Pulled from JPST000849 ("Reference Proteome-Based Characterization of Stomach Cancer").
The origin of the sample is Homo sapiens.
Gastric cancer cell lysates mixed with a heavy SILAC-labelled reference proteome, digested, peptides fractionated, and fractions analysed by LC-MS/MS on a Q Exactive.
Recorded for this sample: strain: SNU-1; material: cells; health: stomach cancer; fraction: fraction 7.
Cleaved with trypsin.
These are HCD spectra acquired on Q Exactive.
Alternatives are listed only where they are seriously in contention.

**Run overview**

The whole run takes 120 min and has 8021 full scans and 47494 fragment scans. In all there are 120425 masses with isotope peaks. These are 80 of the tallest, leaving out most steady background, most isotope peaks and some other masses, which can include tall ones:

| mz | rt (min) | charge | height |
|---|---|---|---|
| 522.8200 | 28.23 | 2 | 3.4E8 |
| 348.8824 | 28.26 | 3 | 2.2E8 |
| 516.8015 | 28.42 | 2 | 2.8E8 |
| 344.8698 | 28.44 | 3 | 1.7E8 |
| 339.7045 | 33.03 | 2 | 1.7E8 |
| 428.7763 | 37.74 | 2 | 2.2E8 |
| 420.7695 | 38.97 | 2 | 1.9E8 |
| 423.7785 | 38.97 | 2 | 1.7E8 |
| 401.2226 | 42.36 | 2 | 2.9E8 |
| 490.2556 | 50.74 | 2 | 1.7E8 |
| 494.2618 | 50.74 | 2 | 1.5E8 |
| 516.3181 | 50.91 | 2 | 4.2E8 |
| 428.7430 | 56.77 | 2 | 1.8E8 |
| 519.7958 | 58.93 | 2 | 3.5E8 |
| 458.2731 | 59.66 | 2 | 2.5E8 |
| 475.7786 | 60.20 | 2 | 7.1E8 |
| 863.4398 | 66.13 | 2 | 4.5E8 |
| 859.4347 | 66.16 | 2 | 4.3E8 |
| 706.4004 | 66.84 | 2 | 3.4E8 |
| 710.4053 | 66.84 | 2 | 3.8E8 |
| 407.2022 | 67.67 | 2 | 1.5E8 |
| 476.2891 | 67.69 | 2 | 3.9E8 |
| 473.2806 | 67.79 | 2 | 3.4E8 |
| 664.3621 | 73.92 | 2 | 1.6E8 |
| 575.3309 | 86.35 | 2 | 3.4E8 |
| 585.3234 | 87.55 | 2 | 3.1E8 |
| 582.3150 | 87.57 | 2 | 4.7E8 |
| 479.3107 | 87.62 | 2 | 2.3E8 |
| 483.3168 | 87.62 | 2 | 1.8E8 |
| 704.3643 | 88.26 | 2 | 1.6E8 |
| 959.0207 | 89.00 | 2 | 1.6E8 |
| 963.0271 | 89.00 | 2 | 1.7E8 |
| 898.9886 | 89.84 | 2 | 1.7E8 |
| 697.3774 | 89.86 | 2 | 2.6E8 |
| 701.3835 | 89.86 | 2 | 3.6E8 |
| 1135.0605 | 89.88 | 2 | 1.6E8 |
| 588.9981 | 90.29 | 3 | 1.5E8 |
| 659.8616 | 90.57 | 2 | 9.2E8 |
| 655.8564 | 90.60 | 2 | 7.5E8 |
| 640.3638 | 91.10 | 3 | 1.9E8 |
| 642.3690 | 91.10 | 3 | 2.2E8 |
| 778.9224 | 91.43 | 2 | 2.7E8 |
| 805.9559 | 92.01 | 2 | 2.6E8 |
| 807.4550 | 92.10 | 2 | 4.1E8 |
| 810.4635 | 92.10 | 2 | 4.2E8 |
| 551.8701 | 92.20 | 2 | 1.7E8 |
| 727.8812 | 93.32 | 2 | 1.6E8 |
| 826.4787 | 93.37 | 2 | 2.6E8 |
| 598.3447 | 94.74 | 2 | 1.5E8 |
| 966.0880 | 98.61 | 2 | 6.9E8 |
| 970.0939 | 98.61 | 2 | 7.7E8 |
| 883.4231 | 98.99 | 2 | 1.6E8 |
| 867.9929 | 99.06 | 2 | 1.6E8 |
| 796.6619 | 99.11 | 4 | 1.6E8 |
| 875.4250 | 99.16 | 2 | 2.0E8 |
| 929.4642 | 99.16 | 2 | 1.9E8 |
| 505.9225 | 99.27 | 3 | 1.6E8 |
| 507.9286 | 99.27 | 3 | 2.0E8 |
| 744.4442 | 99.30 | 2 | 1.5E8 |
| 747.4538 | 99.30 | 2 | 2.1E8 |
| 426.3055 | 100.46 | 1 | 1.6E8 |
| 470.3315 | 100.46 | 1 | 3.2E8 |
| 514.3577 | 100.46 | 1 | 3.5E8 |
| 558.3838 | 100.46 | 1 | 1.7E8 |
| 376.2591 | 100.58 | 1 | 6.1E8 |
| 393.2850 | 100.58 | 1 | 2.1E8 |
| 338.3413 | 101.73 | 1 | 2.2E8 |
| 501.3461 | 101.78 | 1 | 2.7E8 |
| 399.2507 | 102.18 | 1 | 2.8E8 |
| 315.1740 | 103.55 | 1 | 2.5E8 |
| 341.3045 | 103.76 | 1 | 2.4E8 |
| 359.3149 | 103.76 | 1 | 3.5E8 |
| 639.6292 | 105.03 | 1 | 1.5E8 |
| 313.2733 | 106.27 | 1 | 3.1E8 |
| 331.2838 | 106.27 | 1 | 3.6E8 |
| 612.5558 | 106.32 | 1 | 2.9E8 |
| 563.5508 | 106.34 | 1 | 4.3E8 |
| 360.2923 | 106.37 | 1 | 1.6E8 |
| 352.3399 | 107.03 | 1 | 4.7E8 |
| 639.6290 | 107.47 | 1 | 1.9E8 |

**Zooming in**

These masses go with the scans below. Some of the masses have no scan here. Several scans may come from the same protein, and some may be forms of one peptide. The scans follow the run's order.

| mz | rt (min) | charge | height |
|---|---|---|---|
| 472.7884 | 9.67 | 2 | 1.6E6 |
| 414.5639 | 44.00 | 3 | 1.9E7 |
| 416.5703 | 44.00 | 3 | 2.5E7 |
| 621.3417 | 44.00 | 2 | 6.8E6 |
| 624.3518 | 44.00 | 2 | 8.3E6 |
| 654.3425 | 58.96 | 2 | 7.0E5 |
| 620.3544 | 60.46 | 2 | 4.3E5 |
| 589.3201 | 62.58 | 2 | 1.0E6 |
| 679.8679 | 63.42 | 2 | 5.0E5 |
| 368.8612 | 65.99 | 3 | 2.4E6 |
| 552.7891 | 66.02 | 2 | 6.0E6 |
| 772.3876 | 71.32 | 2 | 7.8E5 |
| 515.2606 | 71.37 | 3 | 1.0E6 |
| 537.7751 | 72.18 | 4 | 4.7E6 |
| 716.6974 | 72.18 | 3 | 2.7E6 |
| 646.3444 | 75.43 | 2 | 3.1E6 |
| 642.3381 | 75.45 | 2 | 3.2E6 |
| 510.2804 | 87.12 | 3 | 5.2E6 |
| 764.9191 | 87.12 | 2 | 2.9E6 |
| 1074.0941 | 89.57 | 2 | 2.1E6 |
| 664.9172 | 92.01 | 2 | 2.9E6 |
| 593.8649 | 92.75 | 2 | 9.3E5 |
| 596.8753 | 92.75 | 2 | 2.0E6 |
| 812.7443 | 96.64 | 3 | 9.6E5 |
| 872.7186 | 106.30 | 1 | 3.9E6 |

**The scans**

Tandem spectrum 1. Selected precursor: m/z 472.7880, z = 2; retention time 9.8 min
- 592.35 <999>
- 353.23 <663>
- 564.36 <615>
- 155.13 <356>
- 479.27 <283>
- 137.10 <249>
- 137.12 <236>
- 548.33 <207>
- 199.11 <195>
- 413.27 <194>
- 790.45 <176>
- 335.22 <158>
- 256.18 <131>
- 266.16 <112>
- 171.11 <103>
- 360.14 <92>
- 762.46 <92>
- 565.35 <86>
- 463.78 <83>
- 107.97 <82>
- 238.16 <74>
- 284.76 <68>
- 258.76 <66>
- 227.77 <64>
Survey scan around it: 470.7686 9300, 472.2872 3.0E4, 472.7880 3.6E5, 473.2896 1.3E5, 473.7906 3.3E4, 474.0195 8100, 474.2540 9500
Proposed peptide: unidentified

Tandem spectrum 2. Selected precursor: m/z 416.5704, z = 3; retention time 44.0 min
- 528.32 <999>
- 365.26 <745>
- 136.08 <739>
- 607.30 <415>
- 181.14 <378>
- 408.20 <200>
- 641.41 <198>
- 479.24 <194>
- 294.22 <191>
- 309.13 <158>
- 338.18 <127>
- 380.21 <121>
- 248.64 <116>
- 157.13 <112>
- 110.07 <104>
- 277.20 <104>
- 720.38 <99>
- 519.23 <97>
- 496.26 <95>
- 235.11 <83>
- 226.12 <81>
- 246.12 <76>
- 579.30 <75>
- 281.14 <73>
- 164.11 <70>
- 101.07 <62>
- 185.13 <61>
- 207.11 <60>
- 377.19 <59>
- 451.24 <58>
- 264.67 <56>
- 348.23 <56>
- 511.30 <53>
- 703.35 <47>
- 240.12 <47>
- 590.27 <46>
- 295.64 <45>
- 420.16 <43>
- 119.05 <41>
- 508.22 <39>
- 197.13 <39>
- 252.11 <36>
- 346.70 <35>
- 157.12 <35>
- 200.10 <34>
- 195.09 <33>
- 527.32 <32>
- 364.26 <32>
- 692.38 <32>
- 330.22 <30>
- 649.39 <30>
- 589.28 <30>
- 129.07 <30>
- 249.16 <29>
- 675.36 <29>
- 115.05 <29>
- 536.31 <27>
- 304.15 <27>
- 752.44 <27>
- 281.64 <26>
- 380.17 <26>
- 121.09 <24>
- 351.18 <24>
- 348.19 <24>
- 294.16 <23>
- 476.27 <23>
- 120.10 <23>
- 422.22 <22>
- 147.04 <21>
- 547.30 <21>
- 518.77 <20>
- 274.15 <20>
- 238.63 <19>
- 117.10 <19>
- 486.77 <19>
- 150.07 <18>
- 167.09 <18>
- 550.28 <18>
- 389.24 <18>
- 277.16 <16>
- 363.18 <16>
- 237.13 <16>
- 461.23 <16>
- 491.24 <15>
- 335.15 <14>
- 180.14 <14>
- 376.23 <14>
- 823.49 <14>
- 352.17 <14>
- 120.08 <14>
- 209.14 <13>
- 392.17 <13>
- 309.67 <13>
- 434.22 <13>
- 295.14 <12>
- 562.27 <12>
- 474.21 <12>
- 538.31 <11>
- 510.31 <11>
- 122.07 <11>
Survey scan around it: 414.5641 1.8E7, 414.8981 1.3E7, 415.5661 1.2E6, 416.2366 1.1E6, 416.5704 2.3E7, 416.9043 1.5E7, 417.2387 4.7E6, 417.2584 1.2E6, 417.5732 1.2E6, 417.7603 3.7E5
Proposed peptide: GGGHVAQIYAIR(+6), 99%
Source protein: Small ribosomal subunit protein uS9 (RPS16, P62249)
Annotated peaks: 528.32 y4 | 365.26 y3 | 136.08 imm. Y | 607.30 b7 | 181.14 y1 | 408.20 b5 | 641.41 y5 | 479.24 b6 | 294.22 y2 | 309.13 b4 | 380.21 a5 | 157.13 internal AI-CO | 110.07 imm. H | 277.20 y2-NH3 | 720.38 b8 | 235.11 internal YA | 579.30 a7 | 281.14 a4 | 164.11 y1-NH3 | 101.07 imm. Q | 185.13 internal AI | 207.11 internal YA-CO | 451.24 a6 | 264.67 y4++ | 348.23 y3-NH3 | 511.30 y4-NH3 | 703.35 b8-NH3 | 240.12 b6++ | 590.27 b7-NH3 | 295.64 b7-NH3++ | 252.11 internal GGH | 200.10 internal AQ | 195.09 internal GH | 692.38 a8 | 589.28 b7-H2O | 249.16 internal IY-CO | 115.05 b2 | 304.15 b7++ | 752.44 y6-NH3 | 351.18 internal GGHV | 348.19 internal IYA | 294.16 internal GHV | 167.09 internal GH-CO | 277.16 internal IY | 237.13 internal HV | 461.23 b6-H2O | 209.14 internal HV-CO | 295.14 b7-H2O++

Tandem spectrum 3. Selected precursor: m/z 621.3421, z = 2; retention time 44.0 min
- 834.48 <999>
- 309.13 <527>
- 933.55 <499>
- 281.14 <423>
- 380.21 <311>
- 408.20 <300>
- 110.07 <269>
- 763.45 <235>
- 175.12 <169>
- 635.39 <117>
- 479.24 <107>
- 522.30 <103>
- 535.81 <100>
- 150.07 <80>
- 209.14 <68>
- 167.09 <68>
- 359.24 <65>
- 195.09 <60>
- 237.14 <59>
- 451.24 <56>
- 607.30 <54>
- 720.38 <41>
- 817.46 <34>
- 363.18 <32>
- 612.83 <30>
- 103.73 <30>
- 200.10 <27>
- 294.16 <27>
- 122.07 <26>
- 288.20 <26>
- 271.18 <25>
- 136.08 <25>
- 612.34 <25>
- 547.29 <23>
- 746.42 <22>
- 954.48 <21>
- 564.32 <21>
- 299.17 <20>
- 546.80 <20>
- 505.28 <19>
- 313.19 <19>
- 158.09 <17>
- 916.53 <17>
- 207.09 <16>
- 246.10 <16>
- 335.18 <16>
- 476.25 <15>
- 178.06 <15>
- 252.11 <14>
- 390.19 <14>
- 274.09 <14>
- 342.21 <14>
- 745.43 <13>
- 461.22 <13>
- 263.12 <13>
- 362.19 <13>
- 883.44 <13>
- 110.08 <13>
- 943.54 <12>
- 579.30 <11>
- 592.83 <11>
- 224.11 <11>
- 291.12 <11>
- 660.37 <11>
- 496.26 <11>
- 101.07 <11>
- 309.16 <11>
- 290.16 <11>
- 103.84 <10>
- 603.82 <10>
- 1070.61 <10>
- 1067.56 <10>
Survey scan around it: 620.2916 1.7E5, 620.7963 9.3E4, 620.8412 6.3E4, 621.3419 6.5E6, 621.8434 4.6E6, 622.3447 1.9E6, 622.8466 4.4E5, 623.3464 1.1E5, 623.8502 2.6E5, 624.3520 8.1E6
Compared with scan 2, the neutral mass is about 6.02 Da lighter. Recurring here: scan 2's b4, b5, b6, b7 and b8. Moved by the same mass: that scan's y1 to 175.12, y2 to 288.20, y3 to 359.24, y4 to 522.30, y5 to 635.39.
Proposed peptide: GGGHVAQIYAIR, 99%
Source protein: Small ribosomal subunit protein uS9 (RPS16, P62249)
Annotated peaks: 834.48 y7 | 309.13 b4 | 933.55 y8 | 281.14 a4 | 380.21 a5 | 408.20 b5 | 110.07 imm. H | 763.45 y6 | 175.12 y1 | 635.39 y5 | 479.24 b6 | 522.30 y4 | 535.81 y9++ | 209.14 internal HV-CO | 167.09 internal GH-CO | 359.24 y3 | 195.09 internal GH | 237.14 internal HV | 451.24 a6 | 607.30 b7 | 720.38 b8 | 817.46 y7-NH3 | 612.83 prec-NH3++ | 200.10 internal AQ | 294.16 internal GHV | 288.20 y2 | 271.18 y2-NH3 | 136.08 imm. Y | 612.34 prec-H2O++ | 746.42 y6-NH3 | 954.48 b10 | 564.32 y10++ | 299.17 internal VAQ | 505.28 y4-NH3 | 313.19 internal AQI | 158.09 y1-NH3 | 916.53 y8-NH3 | 476.25 internal AQIY | 252.11 internal GGH | 390.19 b5-H2O | 342.21 y3-NH3 | 461.22 b6-H2O | 883.44 b9 | 579.30 a7 | 592.83 y11++ | 291.12 b4-H2O | 101.07 imm. Q | 1070.61 y9 | 1067.56 b11

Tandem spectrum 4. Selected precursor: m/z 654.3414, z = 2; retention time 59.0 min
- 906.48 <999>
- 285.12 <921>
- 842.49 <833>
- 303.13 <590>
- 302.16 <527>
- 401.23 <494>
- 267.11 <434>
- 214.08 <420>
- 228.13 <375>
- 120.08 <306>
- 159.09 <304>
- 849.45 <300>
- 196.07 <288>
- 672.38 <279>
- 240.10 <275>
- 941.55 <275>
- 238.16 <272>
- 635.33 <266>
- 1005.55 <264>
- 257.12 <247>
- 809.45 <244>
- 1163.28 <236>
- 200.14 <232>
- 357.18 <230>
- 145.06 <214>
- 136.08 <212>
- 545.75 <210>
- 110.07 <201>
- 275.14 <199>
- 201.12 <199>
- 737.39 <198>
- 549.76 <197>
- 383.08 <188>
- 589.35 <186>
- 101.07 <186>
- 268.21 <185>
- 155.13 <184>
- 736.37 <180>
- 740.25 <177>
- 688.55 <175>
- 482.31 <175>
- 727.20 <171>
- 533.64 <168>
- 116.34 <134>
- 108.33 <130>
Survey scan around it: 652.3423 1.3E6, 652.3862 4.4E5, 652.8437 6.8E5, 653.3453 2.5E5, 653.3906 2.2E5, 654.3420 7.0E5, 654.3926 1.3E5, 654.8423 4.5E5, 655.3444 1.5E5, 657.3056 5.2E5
Proposed peptide: GSSAVGLTAYVM(ox)K(+8), 99%
Source protein: DNA replication licensing factor MCM4 (MCM4, P33991)
Annotated peaks: 906.48 y8 | 285.12 b4-H2O | 842.49 y8-CH4SO | 303.13 b4 | 302.16 y2 | 401.23 y3 | 214.08 b3-H2O | 228.13 internal AVG | 849.45 y7 | 672.38 y6-CH4SO | 238.16 y2-CH4SO | 635.33 y5 | 1005.55 y9 | 145.06 b2 | 136.08 imm. Y | 275.14 a4 | 155.13 y1 | 736.37 y6

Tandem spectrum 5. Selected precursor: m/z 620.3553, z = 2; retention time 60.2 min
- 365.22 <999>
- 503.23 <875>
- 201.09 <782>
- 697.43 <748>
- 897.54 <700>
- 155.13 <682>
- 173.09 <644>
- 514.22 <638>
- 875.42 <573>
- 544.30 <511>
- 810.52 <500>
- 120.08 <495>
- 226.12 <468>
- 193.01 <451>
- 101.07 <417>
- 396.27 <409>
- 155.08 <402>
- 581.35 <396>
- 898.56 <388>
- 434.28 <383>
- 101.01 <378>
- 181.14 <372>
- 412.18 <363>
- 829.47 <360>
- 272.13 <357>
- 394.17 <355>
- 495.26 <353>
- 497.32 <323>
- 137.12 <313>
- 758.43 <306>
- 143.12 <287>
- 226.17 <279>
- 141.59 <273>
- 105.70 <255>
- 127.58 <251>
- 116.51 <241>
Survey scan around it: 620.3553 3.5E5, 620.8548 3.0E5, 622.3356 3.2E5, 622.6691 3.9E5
Proposed peptide: EAAASLSLTLQK(+8), 99%
Source protein: SUN domain-containing protein 2 (SUN2, Q9UH99)
Annotated peaks: 201.09 b2 | 697.43 y6 | 897.54 y8 | 155.13 y1 | 173.09 a2 | 810.52 y7 | 101.07 imm. Q | 396.27 y3 | 412.18 b5-H2O | 272.13 b3 | 497.32 y4 | 137.12 y1-H2O

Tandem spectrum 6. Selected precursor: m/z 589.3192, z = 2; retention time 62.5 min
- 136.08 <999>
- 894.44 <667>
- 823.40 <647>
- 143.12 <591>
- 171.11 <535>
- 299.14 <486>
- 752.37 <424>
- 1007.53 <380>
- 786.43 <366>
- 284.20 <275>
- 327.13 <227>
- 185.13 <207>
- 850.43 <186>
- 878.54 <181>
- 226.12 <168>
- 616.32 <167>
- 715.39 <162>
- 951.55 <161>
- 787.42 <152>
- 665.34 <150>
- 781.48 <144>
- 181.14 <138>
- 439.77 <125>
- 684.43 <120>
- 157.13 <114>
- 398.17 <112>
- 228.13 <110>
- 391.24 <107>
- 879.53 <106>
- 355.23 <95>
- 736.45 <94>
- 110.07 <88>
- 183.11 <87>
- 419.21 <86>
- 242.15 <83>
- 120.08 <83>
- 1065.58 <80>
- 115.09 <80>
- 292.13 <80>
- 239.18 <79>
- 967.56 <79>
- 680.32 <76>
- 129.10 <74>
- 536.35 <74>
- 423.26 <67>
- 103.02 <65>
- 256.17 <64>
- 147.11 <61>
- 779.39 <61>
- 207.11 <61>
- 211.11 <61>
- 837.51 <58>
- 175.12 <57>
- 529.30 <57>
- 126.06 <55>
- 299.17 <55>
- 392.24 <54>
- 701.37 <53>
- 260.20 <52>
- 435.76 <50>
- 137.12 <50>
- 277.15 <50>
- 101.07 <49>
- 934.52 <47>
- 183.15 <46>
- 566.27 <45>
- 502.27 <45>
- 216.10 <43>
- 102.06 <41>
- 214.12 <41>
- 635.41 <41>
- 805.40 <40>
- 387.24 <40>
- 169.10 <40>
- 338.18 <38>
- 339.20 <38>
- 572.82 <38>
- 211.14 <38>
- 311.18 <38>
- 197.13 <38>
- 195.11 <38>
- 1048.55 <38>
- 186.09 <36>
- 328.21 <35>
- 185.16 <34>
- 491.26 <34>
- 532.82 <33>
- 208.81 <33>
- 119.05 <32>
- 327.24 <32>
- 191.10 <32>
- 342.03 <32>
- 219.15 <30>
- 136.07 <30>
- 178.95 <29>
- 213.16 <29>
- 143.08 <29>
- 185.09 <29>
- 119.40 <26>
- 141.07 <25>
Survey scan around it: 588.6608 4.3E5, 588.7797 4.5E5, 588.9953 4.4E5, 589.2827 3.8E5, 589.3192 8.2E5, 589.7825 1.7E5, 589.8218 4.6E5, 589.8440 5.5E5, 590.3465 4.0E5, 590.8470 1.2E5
Proposed peptide: AVLAASSSYFR(+6), 99%
Source protein: Nucleus accumbens-associated protein 1 (NACC1, Q96RE7)
Annotated peaks: 136.08 imm. Y | 894.44 y8 | 823.40 y7 | 143.12 a2 | 171.11 b2 | 752.37 y6 | 1007.53 y9 | 284.20 b3 | 185.13 internal LA | 850.43 b9 | 665.34 y5 | 181.14 y1 | 157.13 internal LA-CO | 398.17 internal SYF | 355.23 b4 | 120.08 imm. F | 115.09 internal AA-CO | 256.17 internal LAA | 805.40 y7-H2O | 311.18 y2-NH3 | 328.21 y2 | 185.16 internal VL-CO | 213.16 internal VL | 143.08 internal AA

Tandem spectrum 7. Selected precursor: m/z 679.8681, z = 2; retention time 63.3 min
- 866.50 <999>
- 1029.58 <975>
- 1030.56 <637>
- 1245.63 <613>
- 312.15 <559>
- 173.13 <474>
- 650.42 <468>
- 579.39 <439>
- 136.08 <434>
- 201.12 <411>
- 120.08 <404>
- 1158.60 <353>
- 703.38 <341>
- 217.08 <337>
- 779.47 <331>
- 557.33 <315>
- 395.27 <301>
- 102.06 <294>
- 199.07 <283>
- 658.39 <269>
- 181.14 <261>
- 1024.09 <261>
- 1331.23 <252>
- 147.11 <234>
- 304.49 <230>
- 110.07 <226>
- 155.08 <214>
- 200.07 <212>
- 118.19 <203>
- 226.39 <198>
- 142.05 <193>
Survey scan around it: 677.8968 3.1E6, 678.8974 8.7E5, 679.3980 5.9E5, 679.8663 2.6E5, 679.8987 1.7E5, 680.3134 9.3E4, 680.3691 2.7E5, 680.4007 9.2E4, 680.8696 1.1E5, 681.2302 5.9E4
Proposed peptide: ISEYSEAAITIR(+6), 99%
Source protein: Probable ATP-dependent RNA helicase DDX46 (DDX46, Q7L014)
Annotated peaks: 866.50 y8 | 1029.58 y9 | 1245.63 y11 | 312.15 b3-H2O | 173.13 a2 | 650.42 y6 | 579.39 y5 | 136.08 imm. Y | 201.12 b2 | 1158.60 y10 | 217.08 internal SE | 779.47 y7 | 395.27 y3 | 102.06 imm. E | 199.07 internal SE-H2O | 181.14 y1

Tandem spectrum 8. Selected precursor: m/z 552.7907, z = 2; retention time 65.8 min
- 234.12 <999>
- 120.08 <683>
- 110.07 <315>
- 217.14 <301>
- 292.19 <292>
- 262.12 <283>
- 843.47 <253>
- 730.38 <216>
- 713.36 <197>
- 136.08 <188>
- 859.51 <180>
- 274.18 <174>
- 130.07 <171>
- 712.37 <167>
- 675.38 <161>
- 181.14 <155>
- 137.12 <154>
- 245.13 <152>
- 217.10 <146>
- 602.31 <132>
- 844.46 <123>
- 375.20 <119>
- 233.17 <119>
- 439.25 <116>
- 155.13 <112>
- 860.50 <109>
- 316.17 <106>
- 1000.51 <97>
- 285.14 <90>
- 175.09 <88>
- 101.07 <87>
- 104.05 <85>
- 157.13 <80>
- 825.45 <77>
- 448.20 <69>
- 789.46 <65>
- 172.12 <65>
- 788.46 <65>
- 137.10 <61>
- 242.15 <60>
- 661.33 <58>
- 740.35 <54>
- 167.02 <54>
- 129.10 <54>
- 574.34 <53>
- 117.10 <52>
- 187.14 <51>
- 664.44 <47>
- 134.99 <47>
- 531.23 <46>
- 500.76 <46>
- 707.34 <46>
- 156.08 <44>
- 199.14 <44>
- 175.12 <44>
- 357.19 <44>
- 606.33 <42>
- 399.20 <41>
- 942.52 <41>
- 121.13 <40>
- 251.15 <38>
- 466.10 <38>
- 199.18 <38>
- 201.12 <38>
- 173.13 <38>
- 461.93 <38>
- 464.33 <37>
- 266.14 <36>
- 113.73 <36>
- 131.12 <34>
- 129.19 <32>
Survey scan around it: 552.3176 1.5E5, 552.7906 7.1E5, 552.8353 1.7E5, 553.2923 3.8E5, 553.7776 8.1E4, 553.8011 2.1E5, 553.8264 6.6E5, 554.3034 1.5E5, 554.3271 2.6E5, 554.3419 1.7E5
Proposed peptide: NFIQYFHK(+8), 99%
Source protein: Eukaryotic translation initiation factor 3 subunit L (EIF3L, Q9Y262)
Annotated peaks: 234.12 a2 | 120.08 imm. F | 110.07 imm. H | 292.19 y2 | 262.12 b2 | 843.47 y6 | 730.38 y5 | 713.36 y5-NH3 | 136.08 imm. Y | 274.18 y2-H2O | 137.12 y1-H2O | 602.31 y4 | 375.20 b3 | 439.25 y3 | 155.13 y1 | 285.14 internal FH | 101.07 imm. Q | 448.20 internal YFH | 242.15 internal IQ | 357.19 b3-H2O

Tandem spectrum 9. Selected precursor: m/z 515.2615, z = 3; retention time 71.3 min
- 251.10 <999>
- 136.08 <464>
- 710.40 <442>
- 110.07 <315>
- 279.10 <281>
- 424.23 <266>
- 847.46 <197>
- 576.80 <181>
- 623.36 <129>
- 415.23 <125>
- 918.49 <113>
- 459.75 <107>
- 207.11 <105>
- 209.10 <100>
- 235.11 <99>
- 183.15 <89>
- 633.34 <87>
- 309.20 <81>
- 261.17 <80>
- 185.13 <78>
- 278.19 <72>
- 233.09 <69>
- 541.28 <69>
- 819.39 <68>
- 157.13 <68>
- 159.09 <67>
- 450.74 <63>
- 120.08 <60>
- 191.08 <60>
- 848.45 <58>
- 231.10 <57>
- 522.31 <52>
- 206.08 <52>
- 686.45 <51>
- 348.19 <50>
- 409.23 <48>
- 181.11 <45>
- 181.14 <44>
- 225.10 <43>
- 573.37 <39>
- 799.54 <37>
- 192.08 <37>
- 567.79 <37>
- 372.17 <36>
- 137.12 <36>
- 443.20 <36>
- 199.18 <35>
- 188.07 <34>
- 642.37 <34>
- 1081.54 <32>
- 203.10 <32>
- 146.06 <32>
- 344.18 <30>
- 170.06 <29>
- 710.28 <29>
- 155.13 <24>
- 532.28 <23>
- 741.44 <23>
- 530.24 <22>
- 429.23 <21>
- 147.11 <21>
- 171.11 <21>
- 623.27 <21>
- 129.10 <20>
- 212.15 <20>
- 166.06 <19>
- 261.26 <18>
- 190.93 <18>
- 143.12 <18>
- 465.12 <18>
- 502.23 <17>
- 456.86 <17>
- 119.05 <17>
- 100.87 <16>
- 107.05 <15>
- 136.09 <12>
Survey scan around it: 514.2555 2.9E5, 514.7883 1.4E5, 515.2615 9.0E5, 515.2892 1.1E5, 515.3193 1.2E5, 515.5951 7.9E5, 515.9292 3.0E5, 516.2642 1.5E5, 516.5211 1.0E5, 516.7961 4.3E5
Proposed peptide: DYIAYAHSTIMPR(+6), 99%
Source protein: DNA replication licensing factor MCM4 (MCM4, P33991)
Annotated peaks: 251.10 a2 | 136.08 imm. Y | 710.40 y6 | 110.07 imm. H | 279.10 b2 | 424.23 y7++ | 847.46 y7 | 576.80 y10++ | 623.36 y5 | 415.23 y7-H2O++ | 918.49 y8 | 459.75 y8++ | 207.11 internal AY-CO | 209.10 internal AH | 235.11 internal AY | 633.34 y11++ | 261.17 y2-NH3 | 185.13 internal IA | 278.19 y2 | 541.28 y9++ | 157.13 internal IA-CO | 450.74 y8-H2O++ | 522.31 y4 | 348.19 internal YIA | 409.23 y3 | 181.11 internal AH-CO | 181.14 y1 | 225.10 internal HS | 567.79 y10-H2O++ | 372.17 internal YAH | 443.20 internal AYAH | 532.28 y9-H2O++

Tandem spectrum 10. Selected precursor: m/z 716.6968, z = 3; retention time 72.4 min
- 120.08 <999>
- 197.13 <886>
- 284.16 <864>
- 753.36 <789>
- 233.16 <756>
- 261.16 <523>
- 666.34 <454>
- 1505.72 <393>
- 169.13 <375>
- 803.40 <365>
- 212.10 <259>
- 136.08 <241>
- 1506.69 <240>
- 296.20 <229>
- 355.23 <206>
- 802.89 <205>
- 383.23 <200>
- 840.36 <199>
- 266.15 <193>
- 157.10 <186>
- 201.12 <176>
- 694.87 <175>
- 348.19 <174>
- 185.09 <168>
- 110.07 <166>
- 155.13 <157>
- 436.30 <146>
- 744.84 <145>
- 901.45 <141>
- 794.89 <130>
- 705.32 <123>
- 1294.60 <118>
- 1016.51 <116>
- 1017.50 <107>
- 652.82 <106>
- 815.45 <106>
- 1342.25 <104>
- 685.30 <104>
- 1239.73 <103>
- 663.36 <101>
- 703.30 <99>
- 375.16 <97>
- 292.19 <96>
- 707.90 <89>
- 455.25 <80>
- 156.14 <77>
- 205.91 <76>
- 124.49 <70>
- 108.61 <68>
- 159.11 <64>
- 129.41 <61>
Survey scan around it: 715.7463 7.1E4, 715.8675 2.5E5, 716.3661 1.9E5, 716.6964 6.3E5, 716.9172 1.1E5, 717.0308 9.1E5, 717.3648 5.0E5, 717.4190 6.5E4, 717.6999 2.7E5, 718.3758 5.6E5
Proposed peptide: FLSPVVPNYDNVHPNYHK(+8), 99%
Source protein: Eukaryotic translation initiation factor 3 subunit L (EIF3L, Q9Y262)
Annotated peaks: 120.08 imm. F | 197.13 internal PV | 284.16 internal SPV | 753.36 y12++ | 233.16 a2 | 261.16 b2 | 666.34 y5 | 1505.72 y12 | 169.13 internal PV-CO | 803.40 y6 | 212.10 internal PN | 136.08 imm. Y | 296.20 internal PVV | 802.89 y13++ | 383.23 internal SPVV | 266.15 internal SPV-H2O | 157.10 internal SP-CO | 201.12 internal LS | 348.19 b3 | 185.09 internal SP | 110.07 imm. H | 155.13 y1 | 744.84 y12-NH3++ | 1294.60 y10 | 1016.51 y8 | 703.30 internal PNYDNV | 375.16 internal PNY | 292.19 y2 | 455.25 y3

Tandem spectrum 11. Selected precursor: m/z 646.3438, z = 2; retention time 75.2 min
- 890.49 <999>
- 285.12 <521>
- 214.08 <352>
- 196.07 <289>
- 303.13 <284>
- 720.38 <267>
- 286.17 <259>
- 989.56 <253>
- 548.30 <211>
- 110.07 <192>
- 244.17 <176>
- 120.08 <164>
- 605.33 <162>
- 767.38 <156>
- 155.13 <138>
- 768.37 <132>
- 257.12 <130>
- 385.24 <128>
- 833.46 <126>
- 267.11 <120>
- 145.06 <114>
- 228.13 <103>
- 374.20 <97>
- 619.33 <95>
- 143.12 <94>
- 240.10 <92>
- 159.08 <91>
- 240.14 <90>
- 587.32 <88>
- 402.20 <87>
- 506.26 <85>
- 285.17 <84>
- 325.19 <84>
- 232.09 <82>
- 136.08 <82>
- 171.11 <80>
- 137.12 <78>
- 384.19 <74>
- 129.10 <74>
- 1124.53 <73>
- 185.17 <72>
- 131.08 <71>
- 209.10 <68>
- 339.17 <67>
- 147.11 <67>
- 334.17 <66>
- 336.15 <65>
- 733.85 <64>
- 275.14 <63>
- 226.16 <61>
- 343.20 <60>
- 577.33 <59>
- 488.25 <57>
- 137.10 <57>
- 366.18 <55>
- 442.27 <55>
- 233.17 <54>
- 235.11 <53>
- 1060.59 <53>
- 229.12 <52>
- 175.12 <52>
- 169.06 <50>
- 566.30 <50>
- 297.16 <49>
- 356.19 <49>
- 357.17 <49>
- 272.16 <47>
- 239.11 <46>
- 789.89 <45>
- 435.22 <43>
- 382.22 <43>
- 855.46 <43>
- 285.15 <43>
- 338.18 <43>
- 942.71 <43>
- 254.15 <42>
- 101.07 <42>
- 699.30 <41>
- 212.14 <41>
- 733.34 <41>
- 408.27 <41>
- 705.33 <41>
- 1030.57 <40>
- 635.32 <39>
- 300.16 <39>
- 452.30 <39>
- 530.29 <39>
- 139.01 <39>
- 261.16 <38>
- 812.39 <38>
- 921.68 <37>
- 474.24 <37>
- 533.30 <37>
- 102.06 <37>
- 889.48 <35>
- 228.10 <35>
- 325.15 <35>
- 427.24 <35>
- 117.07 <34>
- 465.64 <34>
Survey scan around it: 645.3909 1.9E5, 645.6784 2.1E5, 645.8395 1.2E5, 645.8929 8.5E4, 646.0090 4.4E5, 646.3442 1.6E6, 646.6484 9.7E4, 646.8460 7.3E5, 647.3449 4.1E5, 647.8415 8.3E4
Against scan 4, the neutral mass is about 16.00 Da lighter. Shared peaks include that scan's b2, b4 and y1. Moved by the same mass: that scan's y2 to 286.17, y3 to 385.24, y5 to 619.33, y6 to 720.38, y7 to 833.46.
Proposed peptide: GSSAVGLTAYVMK(+8), 99%
Source protein: DNA replication licensing factor MCM4 (MCM4, P33991)
Annotated peaks: 890.49 y8 | 285.12 b4-H2O | 214.08 b3-H2O | 303.13 b4 | 720.38 y6 | 286.17 y2 | 989.56 y9 | 548.30 y4 | 155.13 y1 | 385.24 y3 | 833.46 y7 | 145.06 b2 | 228.13 internal AVG | 374.20 a5 | 619.33 y5 | 143.12 internal AV-CO | 159.08 internal SA | 402.20 b5 | 232.09 b3 | 136.08 imm. Y | 171.11 internal AV | 137.12 y1-H2O | 384.19 b5-H2O | 131.08 internal SA-CO | 334.17 internal AYV | 336.15 internal TAY | 275.14 a4 | 343.20 internal GLTA | 235.11 internal AY | 1060.59 y10 | 272.16 internal GLT | 435.22 internal TAYV | 254.15 internal GLT-H2O | 530.29 y4-H2O | 117.07 a2

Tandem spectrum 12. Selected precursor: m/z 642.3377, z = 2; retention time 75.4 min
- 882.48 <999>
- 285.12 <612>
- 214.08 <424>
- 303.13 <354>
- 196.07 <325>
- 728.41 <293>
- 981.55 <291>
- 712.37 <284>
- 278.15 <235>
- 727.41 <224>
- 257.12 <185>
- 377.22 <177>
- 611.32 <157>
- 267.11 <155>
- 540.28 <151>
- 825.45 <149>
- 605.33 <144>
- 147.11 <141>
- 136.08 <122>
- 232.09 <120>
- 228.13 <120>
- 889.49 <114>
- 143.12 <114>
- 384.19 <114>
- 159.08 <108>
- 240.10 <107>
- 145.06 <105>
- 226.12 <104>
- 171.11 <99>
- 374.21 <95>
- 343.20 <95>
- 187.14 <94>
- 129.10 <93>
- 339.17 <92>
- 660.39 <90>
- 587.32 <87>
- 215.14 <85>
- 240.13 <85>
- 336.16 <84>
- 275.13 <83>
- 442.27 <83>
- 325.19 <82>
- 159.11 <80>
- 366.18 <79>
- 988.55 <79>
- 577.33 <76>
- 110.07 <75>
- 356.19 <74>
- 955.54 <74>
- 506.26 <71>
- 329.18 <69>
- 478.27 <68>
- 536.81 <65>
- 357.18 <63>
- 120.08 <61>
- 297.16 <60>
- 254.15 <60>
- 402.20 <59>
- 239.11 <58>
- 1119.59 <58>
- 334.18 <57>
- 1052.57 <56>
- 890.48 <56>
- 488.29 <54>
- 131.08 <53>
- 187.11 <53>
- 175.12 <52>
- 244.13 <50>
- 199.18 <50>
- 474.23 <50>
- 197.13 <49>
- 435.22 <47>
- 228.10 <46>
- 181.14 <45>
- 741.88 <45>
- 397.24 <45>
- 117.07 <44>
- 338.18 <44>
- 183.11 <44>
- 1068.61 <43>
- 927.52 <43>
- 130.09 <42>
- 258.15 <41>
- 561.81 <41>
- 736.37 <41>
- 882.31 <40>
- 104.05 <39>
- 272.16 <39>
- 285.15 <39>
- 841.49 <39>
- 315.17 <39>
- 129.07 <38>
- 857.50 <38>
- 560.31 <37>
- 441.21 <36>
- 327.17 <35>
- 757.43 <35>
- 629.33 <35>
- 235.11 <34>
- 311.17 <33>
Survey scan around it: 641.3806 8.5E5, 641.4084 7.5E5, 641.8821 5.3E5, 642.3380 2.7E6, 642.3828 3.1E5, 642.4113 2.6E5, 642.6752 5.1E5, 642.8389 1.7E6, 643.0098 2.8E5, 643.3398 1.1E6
Relative to scan 11, the neutral mass is about 8.01 Da lighter. Shared peaks include scan 11's b2, b3, b4 and b5. Moved by the same mass: scan 11's y1 to 147.11, y2 to 278.15, y3 to 377.22, y4 to 540.28, y5 to 611.32.
Proposed peptide: GSSAVGLTAYVMK, 99%
Source protein: DNA replication licensing factor MCM4 (MCM4, P33991)
Annotated peaks: 882.48 y8 | 285.12 b4-H2O | 214.08 b3-H2O | 303.13 b4 | 981.55 y9 | 712.37 y6 | 278.15 y2 | 377.22 y3 | 611.32 y5 | 540.28 y4 | 825.45 y7 | 147.11 y1 | 136.08 imm. Y | 232.09 b3 | 228.13 internal AVG | 143.12 internal AV-CO | 384.19 b5-H2O | 159.08 internal SA | 145.06 b2 | 171.11 internal AV | 374.21 a5 | 343.20 internal GLTA | 187.14 internal LT-CO | 129.10 y1-H2O | 215.14 internal LT | 240.13 internal SAV-H2O | 336.16 internal TAY | 275.13 a4 | 254.15 internal GLT-H2O | 402.20 b5 | 334.18 internal AYV | 131.08 internal SA-CO | 197.13 internal LT-H2O | 435.22 internal TAYV | 117.07 a2 | 130.09 y1-NH3 | 258.15 internal SAV | 104.05 imm. M | 272.16 internal GLT | 315.17 internal SAVG | 441.21 b6-H2O | 235.11 internal AY

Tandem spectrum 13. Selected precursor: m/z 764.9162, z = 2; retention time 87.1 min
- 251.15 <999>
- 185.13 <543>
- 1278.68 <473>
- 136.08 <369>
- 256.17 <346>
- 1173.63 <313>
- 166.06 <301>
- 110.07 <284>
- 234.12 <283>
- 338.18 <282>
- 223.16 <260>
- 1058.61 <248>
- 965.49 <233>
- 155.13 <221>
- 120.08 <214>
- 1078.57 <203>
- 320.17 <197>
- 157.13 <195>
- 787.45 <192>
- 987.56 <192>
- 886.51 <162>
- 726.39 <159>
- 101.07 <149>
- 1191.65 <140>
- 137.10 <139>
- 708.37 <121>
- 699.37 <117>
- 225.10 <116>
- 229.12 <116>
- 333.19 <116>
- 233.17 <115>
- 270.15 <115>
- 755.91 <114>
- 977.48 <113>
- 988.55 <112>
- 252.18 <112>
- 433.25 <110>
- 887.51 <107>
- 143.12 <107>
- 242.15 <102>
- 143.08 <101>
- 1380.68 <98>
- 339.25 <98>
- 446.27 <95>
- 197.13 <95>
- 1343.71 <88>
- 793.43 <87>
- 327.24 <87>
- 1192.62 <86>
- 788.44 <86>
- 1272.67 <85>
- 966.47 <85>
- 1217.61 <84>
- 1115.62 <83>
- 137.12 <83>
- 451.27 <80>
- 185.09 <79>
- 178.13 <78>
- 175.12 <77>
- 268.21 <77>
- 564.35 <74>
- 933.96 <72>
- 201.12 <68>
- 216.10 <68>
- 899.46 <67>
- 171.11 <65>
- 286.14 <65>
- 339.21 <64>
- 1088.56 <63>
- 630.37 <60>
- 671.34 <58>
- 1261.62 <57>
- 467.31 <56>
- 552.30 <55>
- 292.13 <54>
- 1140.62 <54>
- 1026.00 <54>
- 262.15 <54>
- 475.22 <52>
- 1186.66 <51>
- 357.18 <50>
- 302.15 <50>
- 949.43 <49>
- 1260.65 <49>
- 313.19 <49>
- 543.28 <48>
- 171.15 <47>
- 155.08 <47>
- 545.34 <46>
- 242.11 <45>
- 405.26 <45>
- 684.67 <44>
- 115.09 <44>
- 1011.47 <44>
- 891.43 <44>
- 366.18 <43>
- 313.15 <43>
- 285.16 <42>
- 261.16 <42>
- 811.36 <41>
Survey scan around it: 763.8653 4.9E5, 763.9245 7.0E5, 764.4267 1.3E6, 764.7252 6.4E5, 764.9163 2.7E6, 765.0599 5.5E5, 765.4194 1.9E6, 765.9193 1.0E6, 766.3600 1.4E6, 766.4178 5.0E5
Proposed peptide: LHSLLGDYYQAIK(+8), 99%
Source protein: Eukaryotic translation initiation factor 3 subunit L (EIF3L, Q9Y262)
Annotated peaks: 251.15 b2 | 185.13 internal AI | 1278.68 y11 | 136.08 imm. Y | 1173.63 y10-H2O | 110.07 imm. H | 338.18 b3 | 223.16 a2 | 965.49 y8 | 155.13 y1 | 1078.57 y9 | 320.17 b3-H2O | 157.13 internal AI-CO | 101.07 imm. Q | 1191.65 y10 | 708.37 y12++ | 699.37 y12-H2O++ | 225.10 internal HS | 755.91 prec-H2O++ | 433.25 b4-H2O | 143.12 internal LG-CO | 339.25 y3 | 793.43 y6 | 137.12 y1-H2O | 451.27 b4 | 268.21 y2 | 564.35 b5 | 201.12 internal SL | 899.46 b8 | 171.11 internal LG | 286.14 internal LGD | 630.37 y5 | 1261.62 b11 | 467.31 y4 | 292.13 internal YQ | 313.19 internal QAI | 891.43 y7-NH3

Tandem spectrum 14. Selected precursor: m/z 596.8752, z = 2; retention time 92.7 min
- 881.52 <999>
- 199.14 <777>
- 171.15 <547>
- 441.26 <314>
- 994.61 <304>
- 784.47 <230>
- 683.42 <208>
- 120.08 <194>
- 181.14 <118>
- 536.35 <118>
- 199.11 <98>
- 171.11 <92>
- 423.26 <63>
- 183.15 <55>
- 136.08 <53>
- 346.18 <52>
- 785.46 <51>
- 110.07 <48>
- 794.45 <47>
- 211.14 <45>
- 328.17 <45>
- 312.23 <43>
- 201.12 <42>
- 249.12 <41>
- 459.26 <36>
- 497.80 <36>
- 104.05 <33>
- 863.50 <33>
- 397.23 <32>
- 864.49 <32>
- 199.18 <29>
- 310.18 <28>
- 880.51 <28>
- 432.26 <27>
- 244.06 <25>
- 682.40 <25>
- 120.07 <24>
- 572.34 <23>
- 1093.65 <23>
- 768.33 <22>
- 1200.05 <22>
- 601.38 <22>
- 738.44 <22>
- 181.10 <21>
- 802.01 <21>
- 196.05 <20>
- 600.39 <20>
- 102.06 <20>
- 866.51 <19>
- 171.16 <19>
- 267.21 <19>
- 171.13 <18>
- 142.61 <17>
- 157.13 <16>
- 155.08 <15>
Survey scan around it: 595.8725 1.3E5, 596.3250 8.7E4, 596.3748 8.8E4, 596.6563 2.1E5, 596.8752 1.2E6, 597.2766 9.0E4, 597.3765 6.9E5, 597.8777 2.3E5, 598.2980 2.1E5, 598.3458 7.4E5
Proposed peptide: VVLPTFILER(+6), 99%
Source protein: Oxysterol-binding protein-related protein 9 (OSBPL9, Q96SU4)
Annotated peaks: 881.52 y7 | 199.14 b2 | 171.15 a2 | 441.26 y7++ | 994.61 y8 | 784.47 y6 | 683.42 y5 | 120.08 imm. F | 181.14 y1 | 536.35 y4 | 199.11 internal PT | 171.11 internal PT-CO | 423.26 y3 | 183.15 internal LP-CO | 346.18 internal PTF | 211.14 internal LP | 328.17 internal PTF-H2O | 312.23 b3 | 249.12 internal TF | 459.26 internal LPTF | 497.80 y8++ | 863.50 y7-H2O | 864.49 y7-NH3 | 310.18 y2 | 432.26 y7-H2O++ | 572.34 internal PTFIL | 181.10 internal PT-H2O | 102.06 imm. E

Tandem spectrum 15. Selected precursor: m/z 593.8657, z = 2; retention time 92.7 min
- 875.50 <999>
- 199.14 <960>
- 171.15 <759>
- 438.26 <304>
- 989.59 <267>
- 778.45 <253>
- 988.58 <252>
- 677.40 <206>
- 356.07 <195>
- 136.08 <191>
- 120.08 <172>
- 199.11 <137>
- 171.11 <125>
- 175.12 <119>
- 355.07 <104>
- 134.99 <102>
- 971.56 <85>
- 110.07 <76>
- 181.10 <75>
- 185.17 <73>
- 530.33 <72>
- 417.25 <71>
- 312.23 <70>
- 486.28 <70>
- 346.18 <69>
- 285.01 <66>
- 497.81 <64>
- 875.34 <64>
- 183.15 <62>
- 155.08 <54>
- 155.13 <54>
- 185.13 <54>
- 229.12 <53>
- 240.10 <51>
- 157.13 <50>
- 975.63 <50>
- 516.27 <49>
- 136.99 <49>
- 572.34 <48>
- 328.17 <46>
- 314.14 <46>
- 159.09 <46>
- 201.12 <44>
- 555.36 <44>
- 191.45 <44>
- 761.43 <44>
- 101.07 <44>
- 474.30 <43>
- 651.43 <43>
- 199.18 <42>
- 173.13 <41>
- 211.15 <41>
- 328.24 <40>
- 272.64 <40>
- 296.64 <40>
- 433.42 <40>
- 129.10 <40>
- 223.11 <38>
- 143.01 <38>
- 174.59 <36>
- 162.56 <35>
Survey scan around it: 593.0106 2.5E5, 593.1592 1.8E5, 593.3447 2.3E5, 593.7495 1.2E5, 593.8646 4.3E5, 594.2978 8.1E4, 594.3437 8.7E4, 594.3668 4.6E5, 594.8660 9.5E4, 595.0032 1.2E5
Compared with scan 14, this peptide measures about 6.02 Da lighter. Recurring here: scan 14's b2 and b3. Moved by the same mass: that scan's y1 to 175.12, y3 to 417.25, y4 to 530.33, y5 to 677.40, y6 to 778.45.
Proposed peptide: VVLPTFILER, 99%
Source protein: Oxysterol-binding protein-related protein 9 (OSBPL9, Q96SU4)
Annotated peaks: 875.50 y7 | 199.14 b2 | 171.15 a2 | 438.26 y7++ | 989.59 y8 isotope | 778.45 y6 | 988.58 y8 | 677.40 y5 | 120.08 imm. F | 199.11 internal PT | 171.11 internal PT-CO | 175.12 y1 | 971.56 y8-NH3 | 181.10 internal PT-H2O | 530.33 y4 | 417.25 y3 | 312.23 b3 | 486.28 y8-NH3++ | 346.18 internal PTF | 183.15 internal LP-CO | 572.34 internal PTFIL | 328.17 internal PTF-H2O | 211.15 internal LP

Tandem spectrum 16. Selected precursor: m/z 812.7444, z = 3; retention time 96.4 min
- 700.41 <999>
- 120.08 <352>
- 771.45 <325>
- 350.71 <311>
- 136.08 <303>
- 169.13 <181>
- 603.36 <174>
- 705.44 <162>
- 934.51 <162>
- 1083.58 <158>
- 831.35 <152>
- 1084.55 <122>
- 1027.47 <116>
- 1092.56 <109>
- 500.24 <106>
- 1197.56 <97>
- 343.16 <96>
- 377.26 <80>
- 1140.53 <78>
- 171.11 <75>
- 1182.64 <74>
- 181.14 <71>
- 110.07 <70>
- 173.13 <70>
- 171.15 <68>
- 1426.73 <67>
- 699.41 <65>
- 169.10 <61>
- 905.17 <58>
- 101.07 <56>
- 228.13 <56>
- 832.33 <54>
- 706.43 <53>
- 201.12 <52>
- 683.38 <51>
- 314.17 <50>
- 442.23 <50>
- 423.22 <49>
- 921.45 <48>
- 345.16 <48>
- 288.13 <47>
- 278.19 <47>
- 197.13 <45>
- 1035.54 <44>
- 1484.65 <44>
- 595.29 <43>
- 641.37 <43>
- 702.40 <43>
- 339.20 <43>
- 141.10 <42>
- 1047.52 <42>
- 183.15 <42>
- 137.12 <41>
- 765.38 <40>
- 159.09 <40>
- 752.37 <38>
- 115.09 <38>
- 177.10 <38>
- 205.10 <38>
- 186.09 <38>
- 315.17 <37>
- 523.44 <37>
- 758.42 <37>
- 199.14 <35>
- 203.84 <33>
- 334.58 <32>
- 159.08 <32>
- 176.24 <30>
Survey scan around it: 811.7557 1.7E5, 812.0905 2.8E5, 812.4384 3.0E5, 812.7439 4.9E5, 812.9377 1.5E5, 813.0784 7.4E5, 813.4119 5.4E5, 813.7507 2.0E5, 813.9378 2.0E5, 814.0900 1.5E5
Proposed peptide: LNDGHFM(ox)PVLGFGTYAPPEVPR(+6), 99%
Source protein: Aldo-keto reductase family 1 member C3 (AKR1C3, P42330) (or a close relative)
Annotated peaks: 700.41 y6 | 120.08 imm. F | 771.45 y7 | 350.71 y6++ | 136.08 imm. Y | 169.13 internal PV-CO | 603.36 y5 | 934.51 y8 | 831.35 b7 | 1027.47 b9 | 1092.56 y10 | 1197.56 b11 | 343.16 b3 | 377.26 y3 | 1140.53 b10 | 171.11 internal LG | 181.14 y1 | 110.07 imm. H | 169.10 internal AP | 228.13 b2 | 683.38 y6-NH3 | 423.22 internal PPEV | 278.19 y2 | 197.13 internal PV | 1035.54 y9 | 141.10 internal AP-CO | 1047.52 y19++ | 177.10 internal GF-CO | 205.10 internal GF | 315.17 a3 | 159.08 internal GT

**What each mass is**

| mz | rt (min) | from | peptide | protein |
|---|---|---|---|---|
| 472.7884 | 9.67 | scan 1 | not assigned | - |
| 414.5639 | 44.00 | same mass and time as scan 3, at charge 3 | GGGHVAQIYAIR | RPS16 |
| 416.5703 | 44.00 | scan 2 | GGGHVAQIYAIR(+6) | RPS16 |
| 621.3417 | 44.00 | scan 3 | GGGHVAQIYAIR | RPS16 |
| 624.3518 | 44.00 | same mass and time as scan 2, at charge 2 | GGGHVAQIYAIR(+6) | RPS16 |
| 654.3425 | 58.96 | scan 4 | GSSAVGLTAYVM(ox)K(+8) | MCM4 |
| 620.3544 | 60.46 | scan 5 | EAAASLSLTLQK(+8) | SUN2 |
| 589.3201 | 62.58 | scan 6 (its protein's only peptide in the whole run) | AVLAASSSYFR(+6) | NACC1 (rests on one peptide) |
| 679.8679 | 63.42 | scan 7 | ISEYSEAAITIR(+6) | DDX46 |
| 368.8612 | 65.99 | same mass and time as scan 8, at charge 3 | NFIQYFHK(+8) | EIF3L |
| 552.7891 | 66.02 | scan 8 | NFIQYFHK(+8) | EIF3L |
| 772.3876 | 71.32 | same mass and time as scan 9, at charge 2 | DYIAYAHSTIMPR(+6) | MCM4 |
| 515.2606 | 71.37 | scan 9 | DYIAYAHSTIMPR(+6) | MCM4 |
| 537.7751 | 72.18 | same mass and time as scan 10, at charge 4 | FLSPVVPNYDNVHPNYHK(+8) | EIF3L |
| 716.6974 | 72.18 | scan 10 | FLSPVVPNYDNVHPNYHK(+8) | EIF3L |
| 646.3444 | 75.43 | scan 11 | GSSAVGLTAYVMK(+8) | MCM4 |
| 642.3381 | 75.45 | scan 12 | GSSAVGLTAYVMK | MCM4 |
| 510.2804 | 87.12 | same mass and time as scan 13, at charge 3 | LHSLLGDYYQAIK(+8) | EIF3L |
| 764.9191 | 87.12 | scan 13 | LHSLLGDYYQAIK(+8) | EIF3L |
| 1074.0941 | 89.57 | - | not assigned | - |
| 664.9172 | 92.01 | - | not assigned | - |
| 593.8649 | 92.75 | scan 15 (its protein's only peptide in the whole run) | VVLPTFILER | OSBPL9 (rests on one peptide) |
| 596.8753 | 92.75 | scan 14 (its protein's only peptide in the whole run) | VVLPTFILER(+6) | OSBPL9 (rests on one peptide) |
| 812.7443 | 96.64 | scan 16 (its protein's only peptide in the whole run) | LNDGHFM(ox)PVLGFGTYAPPEVPR(+6) | AKR1C3 (or a close relative) (rests on one peptide) |
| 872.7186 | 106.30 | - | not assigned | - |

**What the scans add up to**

- Scans 4, 9, 11 and 12: 2 peptides of DNA replication licensing factor MCM4 (MCM4, P33991). These scans cover residues 537-549 and 689-701 of its 863 residues.
- Scans 8, 10 and 13: 3 peptides of Eukaryotic translation initiation factor 3 subunit L (EIF3L, Q9Y262). These scans cover residues 54-61, 280-292 and 420-437 of its 564 residues.